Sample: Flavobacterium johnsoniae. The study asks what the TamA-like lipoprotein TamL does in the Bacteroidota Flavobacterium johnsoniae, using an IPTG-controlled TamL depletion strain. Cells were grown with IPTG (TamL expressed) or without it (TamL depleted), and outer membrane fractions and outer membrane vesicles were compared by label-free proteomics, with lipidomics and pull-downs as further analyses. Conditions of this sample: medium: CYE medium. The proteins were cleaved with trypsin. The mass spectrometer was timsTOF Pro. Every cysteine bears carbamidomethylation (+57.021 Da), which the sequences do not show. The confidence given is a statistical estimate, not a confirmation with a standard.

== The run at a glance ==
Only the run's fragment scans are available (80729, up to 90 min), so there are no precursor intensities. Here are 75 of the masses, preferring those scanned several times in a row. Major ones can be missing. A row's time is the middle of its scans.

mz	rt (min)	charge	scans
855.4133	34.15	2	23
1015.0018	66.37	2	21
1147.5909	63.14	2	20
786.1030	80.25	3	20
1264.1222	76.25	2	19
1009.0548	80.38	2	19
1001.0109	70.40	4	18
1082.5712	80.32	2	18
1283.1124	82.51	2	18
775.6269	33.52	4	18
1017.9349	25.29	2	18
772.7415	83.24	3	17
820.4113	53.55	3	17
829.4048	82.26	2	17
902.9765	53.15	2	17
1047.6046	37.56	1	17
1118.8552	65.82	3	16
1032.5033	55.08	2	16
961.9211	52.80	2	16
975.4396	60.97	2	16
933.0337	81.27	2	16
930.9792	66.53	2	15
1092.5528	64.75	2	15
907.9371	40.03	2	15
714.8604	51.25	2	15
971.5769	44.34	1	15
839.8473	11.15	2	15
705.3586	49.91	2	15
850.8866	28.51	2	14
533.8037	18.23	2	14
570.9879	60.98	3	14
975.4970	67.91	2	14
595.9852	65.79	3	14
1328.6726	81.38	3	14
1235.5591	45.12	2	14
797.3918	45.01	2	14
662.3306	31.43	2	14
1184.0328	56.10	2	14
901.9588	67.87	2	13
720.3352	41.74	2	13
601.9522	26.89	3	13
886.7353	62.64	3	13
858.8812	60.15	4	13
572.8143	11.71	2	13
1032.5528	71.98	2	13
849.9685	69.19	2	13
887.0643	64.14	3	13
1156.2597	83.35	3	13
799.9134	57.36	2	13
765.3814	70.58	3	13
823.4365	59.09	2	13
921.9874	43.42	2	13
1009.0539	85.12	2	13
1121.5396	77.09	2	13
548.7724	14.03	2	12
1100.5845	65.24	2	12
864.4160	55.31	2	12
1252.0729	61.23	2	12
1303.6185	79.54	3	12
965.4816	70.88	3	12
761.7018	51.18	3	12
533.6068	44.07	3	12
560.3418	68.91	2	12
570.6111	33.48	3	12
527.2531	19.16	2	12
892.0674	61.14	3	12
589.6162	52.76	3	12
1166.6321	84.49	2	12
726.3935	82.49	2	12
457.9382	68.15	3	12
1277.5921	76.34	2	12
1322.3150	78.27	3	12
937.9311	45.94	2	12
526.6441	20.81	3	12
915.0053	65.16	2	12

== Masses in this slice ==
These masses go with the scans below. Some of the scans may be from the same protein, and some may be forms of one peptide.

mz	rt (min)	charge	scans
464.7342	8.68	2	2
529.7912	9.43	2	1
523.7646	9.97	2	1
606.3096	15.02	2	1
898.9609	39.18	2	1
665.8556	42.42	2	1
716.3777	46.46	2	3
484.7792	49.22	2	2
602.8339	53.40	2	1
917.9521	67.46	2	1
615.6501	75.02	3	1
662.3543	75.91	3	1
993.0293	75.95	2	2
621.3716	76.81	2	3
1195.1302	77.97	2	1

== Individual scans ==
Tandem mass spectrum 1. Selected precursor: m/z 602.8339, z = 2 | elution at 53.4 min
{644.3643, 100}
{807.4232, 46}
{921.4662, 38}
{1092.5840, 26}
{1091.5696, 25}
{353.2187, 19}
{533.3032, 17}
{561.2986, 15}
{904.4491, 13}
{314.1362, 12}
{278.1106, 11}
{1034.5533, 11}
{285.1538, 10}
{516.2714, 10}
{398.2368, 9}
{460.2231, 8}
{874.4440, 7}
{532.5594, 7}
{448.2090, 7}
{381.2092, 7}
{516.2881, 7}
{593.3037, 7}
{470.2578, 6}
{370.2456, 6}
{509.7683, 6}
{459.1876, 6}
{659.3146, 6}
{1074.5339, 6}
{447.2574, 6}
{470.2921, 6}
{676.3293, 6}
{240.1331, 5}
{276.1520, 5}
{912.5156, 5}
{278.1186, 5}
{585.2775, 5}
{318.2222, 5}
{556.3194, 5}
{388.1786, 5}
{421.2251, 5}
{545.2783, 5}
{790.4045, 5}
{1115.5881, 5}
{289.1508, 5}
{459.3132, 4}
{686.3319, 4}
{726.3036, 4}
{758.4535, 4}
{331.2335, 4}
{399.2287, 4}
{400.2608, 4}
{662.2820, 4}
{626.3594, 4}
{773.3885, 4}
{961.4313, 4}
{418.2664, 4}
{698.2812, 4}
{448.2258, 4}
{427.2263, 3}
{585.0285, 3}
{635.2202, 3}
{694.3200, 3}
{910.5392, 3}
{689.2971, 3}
Explained peaks: y6 (644.36), y7 (807.42), y8 (921.47), y10 (1091.57), a5 (533.30), b5 (561.30), y8-NH3 (904.45), PES internal (314.14), NY internal (278.11), y9 (1034.55), GLN internal (285.15), b4 (398.24), b8 (874.44), b4-NH3 (381.21), a4 (370.25), y10-NH3 (1074.53), y7-NH3 (790.40), y3 (331.23), y4-H2O (400.26), y6-H2O (626.36), y4 (418.27)
Rank 1: IGLNYPESIAK
Estimated confidence: 0.99
Alternative assignments: -
Source protein: Putative hemolysin (SAMN05444388_103410, A0A1M5LBY7)

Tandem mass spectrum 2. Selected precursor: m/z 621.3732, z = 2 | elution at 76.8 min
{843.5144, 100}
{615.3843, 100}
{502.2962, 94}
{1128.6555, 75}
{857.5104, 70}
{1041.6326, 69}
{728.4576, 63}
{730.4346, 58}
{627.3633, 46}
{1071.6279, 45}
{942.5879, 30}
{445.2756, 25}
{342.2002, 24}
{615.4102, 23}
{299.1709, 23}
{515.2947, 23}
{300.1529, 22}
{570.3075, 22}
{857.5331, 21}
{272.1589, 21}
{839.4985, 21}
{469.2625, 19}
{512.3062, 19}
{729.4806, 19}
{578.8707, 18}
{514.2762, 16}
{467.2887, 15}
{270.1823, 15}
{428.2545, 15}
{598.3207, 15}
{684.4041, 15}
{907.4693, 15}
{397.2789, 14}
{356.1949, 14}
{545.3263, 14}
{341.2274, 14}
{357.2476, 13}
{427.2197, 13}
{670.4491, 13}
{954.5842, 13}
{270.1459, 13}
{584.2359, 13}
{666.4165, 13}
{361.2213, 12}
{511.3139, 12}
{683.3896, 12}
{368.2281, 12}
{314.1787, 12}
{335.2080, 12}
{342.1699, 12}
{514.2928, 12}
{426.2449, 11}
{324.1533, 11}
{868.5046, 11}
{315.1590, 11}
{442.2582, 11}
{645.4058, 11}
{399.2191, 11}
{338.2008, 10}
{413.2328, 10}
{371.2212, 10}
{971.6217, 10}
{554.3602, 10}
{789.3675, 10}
Explained peaks: y6 (615.38), y5 (502.30), y8 (857.51), y10 (1041.63), y7 (728.46), b6 (627.36), y4 (445.28), GLQ internal (299.17), b3 (272.16), y8-H2O (839.50), y10-H2O^2+ (512.31), y4-NH3 (428.25), LLGL internal (397.28), GLQG internal (356.19), y3-H2O (314.18), b5 (514.29)
Rank 1: SLALELLGLQGK
Estimated confidence: 0.99
Alternative assignments: -
Source protein: Phosphoserine aminotransferase (serC, A5FH28)
Likely co-fragmented peptide: IGEVLDLIIEK [z=2] - b3 (300.15), y5 (615.41), y6 (730.43), y7 (843.51), y8 (942.59), y9 (1071.63), y10 (1128.66)

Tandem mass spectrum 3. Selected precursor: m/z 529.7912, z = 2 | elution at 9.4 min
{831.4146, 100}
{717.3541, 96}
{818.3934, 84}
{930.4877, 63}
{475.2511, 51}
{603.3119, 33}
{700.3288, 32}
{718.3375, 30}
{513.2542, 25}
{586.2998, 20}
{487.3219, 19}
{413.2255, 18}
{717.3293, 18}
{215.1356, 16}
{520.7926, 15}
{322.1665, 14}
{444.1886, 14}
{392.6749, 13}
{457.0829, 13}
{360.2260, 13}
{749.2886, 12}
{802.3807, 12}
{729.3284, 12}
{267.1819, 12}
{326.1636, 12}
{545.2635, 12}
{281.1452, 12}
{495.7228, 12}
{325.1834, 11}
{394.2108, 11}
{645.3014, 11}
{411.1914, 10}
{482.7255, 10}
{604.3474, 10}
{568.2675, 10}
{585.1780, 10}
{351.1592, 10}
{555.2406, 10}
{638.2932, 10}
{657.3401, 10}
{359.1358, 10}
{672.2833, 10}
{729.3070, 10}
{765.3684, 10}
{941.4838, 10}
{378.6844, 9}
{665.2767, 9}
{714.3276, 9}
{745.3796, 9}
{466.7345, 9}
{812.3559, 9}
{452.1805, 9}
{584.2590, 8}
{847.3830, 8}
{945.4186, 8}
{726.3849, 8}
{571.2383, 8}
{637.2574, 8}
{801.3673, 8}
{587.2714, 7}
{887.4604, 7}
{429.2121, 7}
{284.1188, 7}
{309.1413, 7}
Explained peaks: y7 (831.41), y8 (930.49), y3 (413.23), p-H2O^2+ (520.79), y5 (657.34), y6-H2O (726.38)
Rank 1: KVSSLMTHR
Estimated confidence: 0.95
Alternative assignments: -
Source protein: Putative hemolysin (SAMN05444388_103410, A0A1M5LBY7)

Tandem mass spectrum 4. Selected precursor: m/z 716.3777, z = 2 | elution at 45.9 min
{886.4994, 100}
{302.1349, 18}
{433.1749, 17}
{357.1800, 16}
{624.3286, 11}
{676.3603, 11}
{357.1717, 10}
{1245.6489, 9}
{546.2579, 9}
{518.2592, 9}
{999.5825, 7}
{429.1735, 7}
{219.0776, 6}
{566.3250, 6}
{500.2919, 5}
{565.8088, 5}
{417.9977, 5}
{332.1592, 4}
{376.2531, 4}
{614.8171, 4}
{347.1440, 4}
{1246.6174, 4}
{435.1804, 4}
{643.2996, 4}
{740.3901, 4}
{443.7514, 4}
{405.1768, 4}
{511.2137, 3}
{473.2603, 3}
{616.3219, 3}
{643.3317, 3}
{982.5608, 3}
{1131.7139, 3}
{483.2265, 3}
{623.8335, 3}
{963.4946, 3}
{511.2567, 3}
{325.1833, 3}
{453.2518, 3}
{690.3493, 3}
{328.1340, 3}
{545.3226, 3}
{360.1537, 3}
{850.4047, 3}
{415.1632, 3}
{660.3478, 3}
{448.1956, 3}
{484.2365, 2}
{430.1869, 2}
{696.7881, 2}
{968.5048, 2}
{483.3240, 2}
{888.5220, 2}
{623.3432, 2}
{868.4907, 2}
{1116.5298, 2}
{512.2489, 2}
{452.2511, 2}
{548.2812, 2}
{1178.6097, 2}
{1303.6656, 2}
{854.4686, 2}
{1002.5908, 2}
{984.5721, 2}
Explained peaks: y8 (886.50), b3 (302.13), b4 (433.17), y6 (676.36), y11 (1245.65), b5 (546.26), a5 (518.26), y9 (999.58), y9^2+ (500.29), y10^2+ (565.81), y3 (376.25), y11-NH3^2+ (614.82), b6 (643.30), y8^2+ (443.75), a4 (405.18), b12^2+ (643.33), y9-NH3 (982.56), PLN internal (325.18), b4-H2O (415.16), y8-H2O (868.49)
Rank 1: SVDMLPLNADKTK
Estimated confidence: 0.99
Alternative assignments: -
Source protein: Putative hemolysin (SAMN05444388_103410, A0A1M5LBY7)

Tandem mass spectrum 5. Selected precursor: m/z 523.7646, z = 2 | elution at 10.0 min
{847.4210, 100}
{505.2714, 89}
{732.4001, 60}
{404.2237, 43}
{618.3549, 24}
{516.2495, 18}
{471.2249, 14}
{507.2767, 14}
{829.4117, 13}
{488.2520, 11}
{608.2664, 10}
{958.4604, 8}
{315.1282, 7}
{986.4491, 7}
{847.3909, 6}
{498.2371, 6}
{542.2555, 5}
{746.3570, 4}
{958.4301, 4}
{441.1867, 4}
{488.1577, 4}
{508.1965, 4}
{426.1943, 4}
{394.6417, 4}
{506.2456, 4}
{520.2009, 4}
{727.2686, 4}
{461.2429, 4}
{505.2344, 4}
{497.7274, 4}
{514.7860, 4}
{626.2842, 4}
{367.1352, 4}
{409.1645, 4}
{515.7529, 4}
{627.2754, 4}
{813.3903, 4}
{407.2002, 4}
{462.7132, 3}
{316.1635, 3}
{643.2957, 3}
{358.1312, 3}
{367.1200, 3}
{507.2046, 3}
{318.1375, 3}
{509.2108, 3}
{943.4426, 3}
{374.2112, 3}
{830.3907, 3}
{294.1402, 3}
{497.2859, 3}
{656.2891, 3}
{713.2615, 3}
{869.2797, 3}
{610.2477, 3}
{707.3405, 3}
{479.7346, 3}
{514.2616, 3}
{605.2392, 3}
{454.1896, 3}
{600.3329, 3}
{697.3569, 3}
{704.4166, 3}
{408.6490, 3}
Explained peaks: y7 (847.42), y4 (505.27), y7-H2O (829.41), y4-NH3 (488.25), b6 (542.26), b8 (813.39), b8^2+ (407.20), y7-NH3 (830.39), a6 (514.26)
Rank 1: GAANVEDRSK
Estimated confidence: 0.55
Alternative assignments: -
Source protein: Phosphoserine aminotransferase (serC, A5FH28), if the peptide is right

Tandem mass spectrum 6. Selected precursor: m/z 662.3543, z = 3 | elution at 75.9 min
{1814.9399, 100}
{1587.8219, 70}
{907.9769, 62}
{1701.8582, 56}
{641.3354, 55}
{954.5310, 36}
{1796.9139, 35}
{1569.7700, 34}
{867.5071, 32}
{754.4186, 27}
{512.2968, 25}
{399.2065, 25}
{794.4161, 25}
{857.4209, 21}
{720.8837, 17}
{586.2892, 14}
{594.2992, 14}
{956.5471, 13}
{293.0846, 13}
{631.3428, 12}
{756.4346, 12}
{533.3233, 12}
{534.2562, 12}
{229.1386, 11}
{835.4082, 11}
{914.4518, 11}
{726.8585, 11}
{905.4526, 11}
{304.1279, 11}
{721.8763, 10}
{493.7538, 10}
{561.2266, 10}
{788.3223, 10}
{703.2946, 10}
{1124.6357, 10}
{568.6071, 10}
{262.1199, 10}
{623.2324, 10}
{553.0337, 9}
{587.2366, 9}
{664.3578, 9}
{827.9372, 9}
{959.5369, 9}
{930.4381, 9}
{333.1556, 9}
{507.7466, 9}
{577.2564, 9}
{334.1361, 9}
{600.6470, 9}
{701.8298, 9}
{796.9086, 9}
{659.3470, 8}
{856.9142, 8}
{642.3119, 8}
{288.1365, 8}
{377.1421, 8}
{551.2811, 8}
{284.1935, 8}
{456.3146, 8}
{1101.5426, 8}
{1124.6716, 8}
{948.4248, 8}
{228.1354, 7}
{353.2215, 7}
Explained peaks: y16 (1814.94), y14 (1587.82), y16^2+ (907.98), y15 (1701.86), y5 (641.34), y8 (954.53), y16-H2O (1796.91), y7 (867.51), y6 (754.42), y4 (512.30), y3 (399.21), y14^2+ (794.42), y13^2+ (720.88), y10 (1124.64), NF internal (262.12), b6 (659.35), b6-NH3 (642.31), b3 (284.19), b11-NH3 (1101.54), LN internal (228.14)
Rank 1: AVLNFNDSGLSILEISHR
Estimated confidence: 0.99
Alternative assignments: -
Source protein: Phosphoserine aminotransferase (serC, A5FH28)

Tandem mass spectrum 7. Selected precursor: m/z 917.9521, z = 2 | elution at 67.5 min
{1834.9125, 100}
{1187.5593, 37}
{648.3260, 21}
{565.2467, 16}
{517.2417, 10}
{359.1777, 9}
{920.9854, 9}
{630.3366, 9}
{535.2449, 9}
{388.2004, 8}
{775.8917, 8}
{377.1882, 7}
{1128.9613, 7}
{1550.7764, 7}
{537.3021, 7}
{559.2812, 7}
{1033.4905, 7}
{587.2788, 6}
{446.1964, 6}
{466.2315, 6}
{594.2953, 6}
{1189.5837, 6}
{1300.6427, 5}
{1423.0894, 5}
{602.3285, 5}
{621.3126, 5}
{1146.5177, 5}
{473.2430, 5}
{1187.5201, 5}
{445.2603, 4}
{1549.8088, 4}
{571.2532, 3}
Explained peaks: y11 (1187.56), b6 (648.33), y5 (565.25), y9^2+ (517.24), b6-H2O (630.34), b5 (535.24), y9 (1033.49), y11^2+ (594.30), y12 (1300.64)
Rank 1: ASQFTIPGFIAHDTSDK
Estimated confidence: 0.85
Alternative assignments: -
Source protein: Hydrolase or acyltransferase (Alpha/beta hydrolase superfamily)-like protein (Fjoh_0235, A5FNF1)

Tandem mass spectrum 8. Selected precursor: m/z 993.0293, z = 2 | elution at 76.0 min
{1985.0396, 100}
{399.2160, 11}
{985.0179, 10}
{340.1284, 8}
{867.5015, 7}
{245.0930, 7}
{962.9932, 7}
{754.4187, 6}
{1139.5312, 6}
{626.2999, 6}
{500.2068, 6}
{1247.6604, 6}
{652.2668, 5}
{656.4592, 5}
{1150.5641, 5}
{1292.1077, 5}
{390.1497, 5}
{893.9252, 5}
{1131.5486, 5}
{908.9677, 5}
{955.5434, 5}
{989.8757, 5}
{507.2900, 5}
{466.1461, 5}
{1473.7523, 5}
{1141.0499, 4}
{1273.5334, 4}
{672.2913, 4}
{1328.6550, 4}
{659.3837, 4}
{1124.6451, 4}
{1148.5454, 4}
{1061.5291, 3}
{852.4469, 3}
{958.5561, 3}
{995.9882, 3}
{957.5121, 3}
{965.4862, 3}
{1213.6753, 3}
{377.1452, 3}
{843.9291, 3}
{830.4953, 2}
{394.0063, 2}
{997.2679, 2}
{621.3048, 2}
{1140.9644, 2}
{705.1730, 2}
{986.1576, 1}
The same neutral mass as scan 6, at another charge and at about the same time. The peaks in common include scan 6's y3, y6, y7 and y10.
Explained peaks: p (1985.04), y3 (399.22), y7 (867.50), y6 (754.42), b14 (1473.75), y10 (1124.65), y17^2+ (957.51)
Rank 1: AVLNFNDSGLSILEISHR
Estimated confidence: 0.90
Alternative assignments: -
Source protein: Phosphoserine aminotransferase (serC, A5FH28)

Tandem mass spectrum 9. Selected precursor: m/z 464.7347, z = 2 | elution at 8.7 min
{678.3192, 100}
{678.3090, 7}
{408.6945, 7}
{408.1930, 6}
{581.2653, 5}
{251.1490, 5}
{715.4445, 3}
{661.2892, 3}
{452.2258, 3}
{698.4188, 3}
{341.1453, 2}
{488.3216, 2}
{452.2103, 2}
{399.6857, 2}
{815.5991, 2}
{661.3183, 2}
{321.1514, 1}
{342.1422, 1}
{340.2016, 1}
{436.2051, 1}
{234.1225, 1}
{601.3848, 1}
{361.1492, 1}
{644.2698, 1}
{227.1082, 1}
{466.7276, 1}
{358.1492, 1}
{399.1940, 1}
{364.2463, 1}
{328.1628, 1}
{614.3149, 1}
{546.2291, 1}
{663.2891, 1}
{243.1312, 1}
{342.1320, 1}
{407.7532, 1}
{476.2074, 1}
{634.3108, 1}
Explained peaks: y5 (678.32), y6^2+ (408.19), y4 (581.27), b2 (251.15), y5-NH3 (661.29), y3 (452.23), PEN internal (341.15), y6-NH3^2+ (399.69), y2-NH3 (321.15), y6-H2O^2+ (399.19)
Rank 1: IHPENYR
Estimated confidence: 0.98
Alternative assignments: -
Source protein: 50S ribosomal protein L31 (SAMN05444388_10390, A0A1M5KIG2)

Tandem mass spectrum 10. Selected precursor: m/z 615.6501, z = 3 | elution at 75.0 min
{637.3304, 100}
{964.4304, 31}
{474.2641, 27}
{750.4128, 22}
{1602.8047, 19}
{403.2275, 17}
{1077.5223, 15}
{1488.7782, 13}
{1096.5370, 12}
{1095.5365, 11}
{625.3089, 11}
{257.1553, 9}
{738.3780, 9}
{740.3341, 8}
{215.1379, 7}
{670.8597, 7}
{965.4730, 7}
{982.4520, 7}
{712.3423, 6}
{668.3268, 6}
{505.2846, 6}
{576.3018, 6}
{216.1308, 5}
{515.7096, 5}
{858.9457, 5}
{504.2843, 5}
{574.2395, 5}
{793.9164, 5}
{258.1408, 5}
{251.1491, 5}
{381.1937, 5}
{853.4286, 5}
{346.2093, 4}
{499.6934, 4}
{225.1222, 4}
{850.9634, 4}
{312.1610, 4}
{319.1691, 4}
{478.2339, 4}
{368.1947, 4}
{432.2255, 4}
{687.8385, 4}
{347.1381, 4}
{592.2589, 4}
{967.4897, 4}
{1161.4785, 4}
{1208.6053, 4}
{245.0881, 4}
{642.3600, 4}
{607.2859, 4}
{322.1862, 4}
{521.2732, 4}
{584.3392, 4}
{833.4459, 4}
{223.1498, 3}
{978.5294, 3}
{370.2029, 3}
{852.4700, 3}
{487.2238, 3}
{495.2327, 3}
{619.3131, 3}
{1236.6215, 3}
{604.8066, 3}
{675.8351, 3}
Explained peaks: y6 (637.33), b8-H2O (964.43), y5 (474.26), y7 (750.41), y14 (1602.80), y4 (403.23), b9-H2O (1077.52), b9 isotope (1096.54), b9 (1095.54), a2 (215.14), y12^2+ (670.86), b8 (982.45), b5-H2O (574.24), y2-NH3 (258.14), y3 (346.21), b2-H2O (225.12), y6^2+ (319.17), b5 (592.26), b10 (1208.61), y9 (978.53), b4-H2O (487.22), b10^2+ (604.81)
Rank 1: ELDFSKFDLIYAGAQK
Estimated confidence: 0.99
Alternative assignments: -
Source protein: Phosphoserine aminotransferase (serC, A5FH28)

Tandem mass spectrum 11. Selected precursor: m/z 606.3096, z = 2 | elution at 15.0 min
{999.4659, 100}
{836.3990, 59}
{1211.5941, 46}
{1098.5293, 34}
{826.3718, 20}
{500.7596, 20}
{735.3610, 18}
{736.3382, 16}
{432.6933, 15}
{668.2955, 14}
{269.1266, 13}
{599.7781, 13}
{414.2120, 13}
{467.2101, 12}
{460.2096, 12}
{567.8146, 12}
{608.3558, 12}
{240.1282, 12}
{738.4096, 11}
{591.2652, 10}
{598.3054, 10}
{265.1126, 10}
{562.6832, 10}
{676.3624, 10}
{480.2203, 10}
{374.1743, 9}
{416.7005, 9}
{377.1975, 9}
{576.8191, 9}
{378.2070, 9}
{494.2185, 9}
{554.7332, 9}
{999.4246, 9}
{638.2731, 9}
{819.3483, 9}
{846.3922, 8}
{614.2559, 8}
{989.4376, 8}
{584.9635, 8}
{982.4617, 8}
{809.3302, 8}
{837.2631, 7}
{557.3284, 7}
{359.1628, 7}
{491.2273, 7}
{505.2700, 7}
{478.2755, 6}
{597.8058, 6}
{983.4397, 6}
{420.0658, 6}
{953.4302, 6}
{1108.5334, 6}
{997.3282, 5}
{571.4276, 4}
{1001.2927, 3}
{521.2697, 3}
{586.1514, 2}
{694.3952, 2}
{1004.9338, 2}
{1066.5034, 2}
Explained peaks: y8 (999.47), y7 (836.40), y9 (1098.53), y6 (735.36), y3 (377.20), y8-H2O^2+ (491.23), y4 (505.27), p-NH3^2+ (597.81)
Rank 1: IVYTETQTEK
Estimated confidence: 0.99
Alternative assignments: -
Source protein: Methyltransferase domain-containing protein (SAMN05444388_101422, A0A1M5GI37)

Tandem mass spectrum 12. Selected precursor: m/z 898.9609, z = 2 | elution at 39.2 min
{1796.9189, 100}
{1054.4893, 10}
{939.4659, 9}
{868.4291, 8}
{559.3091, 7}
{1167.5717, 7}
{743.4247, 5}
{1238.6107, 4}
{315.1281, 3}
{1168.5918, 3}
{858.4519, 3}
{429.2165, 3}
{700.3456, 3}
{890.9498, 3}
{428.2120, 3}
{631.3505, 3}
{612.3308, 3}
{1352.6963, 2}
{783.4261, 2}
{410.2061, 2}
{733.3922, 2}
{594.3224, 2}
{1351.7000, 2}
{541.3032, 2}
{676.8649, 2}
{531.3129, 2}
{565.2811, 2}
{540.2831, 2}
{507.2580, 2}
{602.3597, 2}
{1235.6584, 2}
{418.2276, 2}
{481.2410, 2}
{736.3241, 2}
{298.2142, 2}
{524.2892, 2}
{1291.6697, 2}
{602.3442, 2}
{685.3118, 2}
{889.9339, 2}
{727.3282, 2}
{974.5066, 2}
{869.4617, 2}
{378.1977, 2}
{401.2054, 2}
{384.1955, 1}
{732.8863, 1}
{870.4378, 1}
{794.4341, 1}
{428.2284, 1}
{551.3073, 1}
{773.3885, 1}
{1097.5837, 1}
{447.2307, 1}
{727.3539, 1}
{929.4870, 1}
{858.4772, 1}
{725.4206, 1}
Explained peaks: p (1796.92), y11 (1054.49), y10 (939.47), y9 (868.43), b6 (559.31), y12 (1167.57), b8 (743.42), y13 (1238.61), b4-H2O (315.13), b9 (858.45), y7 (700.35), b5-H2O (428.21), b7-H2O (612.33), y14 isotope (1352.70), y16^2+ (783.43), y15^2+ isotope (733.39), y14 (1351.70), b6-H2O (541.30), a6 (531.31), IIA internal (298.21), b14 (1291.67), y4 (378.20), y15^2+ (732.89), b12 (1097.58), b10 (929.49), b8-H2O (725.42)
Rank 1: SGSTIIALDAPAHGQSSGK
Estimated confidence: 0.99
Alternative assignments: -
Source protein: Hydrolase or acyltransferase (Alpha/beta hydrolase superfamily)-like protein (Fjoh_0235, A5FNF1)

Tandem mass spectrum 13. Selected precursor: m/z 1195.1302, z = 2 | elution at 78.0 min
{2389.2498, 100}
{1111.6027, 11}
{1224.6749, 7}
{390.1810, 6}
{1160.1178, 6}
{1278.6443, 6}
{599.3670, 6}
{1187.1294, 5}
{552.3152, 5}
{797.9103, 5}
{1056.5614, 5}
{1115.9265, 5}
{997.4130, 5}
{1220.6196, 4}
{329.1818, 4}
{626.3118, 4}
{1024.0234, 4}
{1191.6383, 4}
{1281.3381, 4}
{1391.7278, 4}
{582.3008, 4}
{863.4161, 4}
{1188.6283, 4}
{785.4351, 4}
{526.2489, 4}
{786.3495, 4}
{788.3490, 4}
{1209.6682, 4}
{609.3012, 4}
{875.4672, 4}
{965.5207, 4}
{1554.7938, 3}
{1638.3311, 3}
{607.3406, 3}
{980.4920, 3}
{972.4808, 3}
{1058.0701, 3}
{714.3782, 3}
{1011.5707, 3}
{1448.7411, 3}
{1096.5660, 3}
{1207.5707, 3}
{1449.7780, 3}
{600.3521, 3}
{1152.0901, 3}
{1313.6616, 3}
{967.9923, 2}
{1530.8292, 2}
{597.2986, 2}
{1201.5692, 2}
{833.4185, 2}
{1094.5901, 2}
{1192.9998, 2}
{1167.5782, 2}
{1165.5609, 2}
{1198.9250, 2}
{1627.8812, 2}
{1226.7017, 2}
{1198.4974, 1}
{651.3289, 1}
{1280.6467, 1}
Explained peaks: p (2389.25), b13 (1111.60), b14 (1224.67), y12 (1278.64), b7-NH3 (626.31), y21^2+ (1024.02), y13 (1391.73), y8 (980.49), b8 (714.38), y14 (1448.74), b13-NH3 (1094.59), y11 (1165.56)
Rank 1: LASAVSNAGGLGLIGAGSMYPDVLR
Estimated confidence: 0.90
Alternative assignments: -
Source protein: Enoyl-[acyl-carrier protein] reductase II (SAMN05444388_105137, A0A1M5NVB5)

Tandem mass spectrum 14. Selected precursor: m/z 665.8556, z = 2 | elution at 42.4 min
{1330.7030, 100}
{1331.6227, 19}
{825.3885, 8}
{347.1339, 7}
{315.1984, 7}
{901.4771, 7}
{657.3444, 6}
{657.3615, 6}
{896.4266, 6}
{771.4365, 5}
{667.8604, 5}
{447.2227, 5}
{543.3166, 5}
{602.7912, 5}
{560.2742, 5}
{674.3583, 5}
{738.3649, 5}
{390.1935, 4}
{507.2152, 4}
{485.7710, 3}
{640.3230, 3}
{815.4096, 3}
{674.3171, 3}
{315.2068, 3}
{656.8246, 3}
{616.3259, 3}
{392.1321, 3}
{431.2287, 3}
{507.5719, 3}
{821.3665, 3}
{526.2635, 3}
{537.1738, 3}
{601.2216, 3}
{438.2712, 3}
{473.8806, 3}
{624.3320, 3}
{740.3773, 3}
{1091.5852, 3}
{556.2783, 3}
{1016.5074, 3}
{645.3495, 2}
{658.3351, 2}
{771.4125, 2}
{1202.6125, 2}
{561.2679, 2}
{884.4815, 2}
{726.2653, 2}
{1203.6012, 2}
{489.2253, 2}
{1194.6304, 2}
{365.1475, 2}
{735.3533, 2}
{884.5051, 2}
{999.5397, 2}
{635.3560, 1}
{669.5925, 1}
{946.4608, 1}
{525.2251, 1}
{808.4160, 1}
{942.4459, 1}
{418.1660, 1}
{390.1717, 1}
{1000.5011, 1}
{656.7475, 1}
Explained peaks: p (1330.70), y8 (901.48), p-NH3^2+ (657.34), y6 (657.36), y4 (447.22), b6 (674.36), y6-NH3 (640.32), b3 (315.21), y9 (1016.51), b7 (771.41), y11 (1202.61), b5 (561.27), b8 (884.48)
Rank 1: KSVDMLPLNADK
Estimated confidence: 0.90
Alternative assignments: -
Source protein: Putative hemolysin (SAMN05444388_103410, A0A1M5LBY7)

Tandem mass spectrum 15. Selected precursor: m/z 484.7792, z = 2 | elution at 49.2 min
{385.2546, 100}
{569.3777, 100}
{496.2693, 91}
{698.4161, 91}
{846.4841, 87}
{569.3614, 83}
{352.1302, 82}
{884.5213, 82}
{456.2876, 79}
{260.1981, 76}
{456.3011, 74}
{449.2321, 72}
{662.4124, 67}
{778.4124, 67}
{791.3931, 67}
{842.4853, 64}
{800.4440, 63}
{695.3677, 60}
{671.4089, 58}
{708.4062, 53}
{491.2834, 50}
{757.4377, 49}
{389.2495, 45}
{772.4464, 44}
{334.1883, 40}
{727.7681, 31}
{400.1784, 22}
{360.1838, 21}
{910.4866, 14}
Explained peaks: y3 (385.25), y5 (569.38), y6 (698.42), y4 (456.29), b4 (400.18)
Rank 1: GNVEIALPR
Estimated confidence: 0.99
Alternative assignments: -
Source protein: Phosphate regulon transcriptional regulatory protein PhoB (SAMN05444388_11166, A0A1M5TCE9)

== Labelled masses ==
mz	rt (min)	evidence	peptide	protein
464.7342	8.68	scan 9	IHPENYR	50S ribosomal protein L31 (A0A1M5KIG2)
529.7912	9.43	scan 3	KVSSLMTHR	Putative hemolysin (A0A1M5LBY7)
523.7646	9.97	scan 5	GAANVEDRSK (uncertain)	serC, if the peptide is right
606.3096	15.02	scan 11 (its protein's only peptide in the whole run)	IVYTETQTEK	Methyltransferase domain-containing protein (A0A1M5GI37) (rests on one peptide)
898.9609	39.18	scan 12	SGSTIIALDAPAHGQSSGK	Hydrolase or acyltransferase (Alpha/beta hydrolase superfamily)-like protein (A5FNF1)
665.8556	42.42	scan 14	KSVDMLPLNADK	Putative hemolysin (A0A1M5LBY7)
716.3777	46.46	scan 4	SVDMLPLNADKTK	Putative hemolysin (A0A1M5LBY7)
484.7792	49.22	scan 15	GNVEIALPR	Phosphate regulon transcriptional regulatory protein PhoB (A0A1M5TCE9)
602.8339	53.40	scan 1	IGLNYPESIAK	Putative hemolysin (A0A1M5LBY7)
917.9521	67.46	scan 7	ASQFTIPGFIAHDTSDK	Hydrolase or acyltransferase (Alpha/beta hydrolase superfamily)-like protein (A5FNF1)
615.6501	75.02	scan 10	ELDFSKFDLIYAGAQK	serC
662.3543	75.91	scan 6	AVLNFNDSGLSILEISHR	serC
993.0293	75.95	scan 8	AVLNFNDSGLSILEISHR	serC
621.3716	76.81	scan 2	SLALELLGLQGK	serC
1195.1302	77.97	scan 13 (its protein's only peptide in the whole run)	LASAVSNAGGLGLIGAGSMYPDVLR	Enoyl-[acyl-carrier protein] reductase II (A0A1M5NVB5) (rests on one peptide)

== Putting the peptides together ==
- Scans 1, 3, 4 and 14: 4 peptides of Putative hemolysin (SAMN05444388_103410, A0A1M5LBY7). These scans cover residues 106-116 and 193-215 of its 407 residues.
- Scans 2, 6, 8 and 10: 3 peptides of Phosphoserine aminotransferase (serC, A5FH28). These scans cover residues 24-41, 54-65 and 178-193 of its 356 residues. Scan 5 may belong here too.
- Scans 7 and 12: 2 peptides of Hydrolase or acyltransferase (Alpha/beta hydrolase superfamily)-like protein (Fjoh_0235, A5FNF1). These scans cover residues 105-123 and 222-238 of its 287 residues.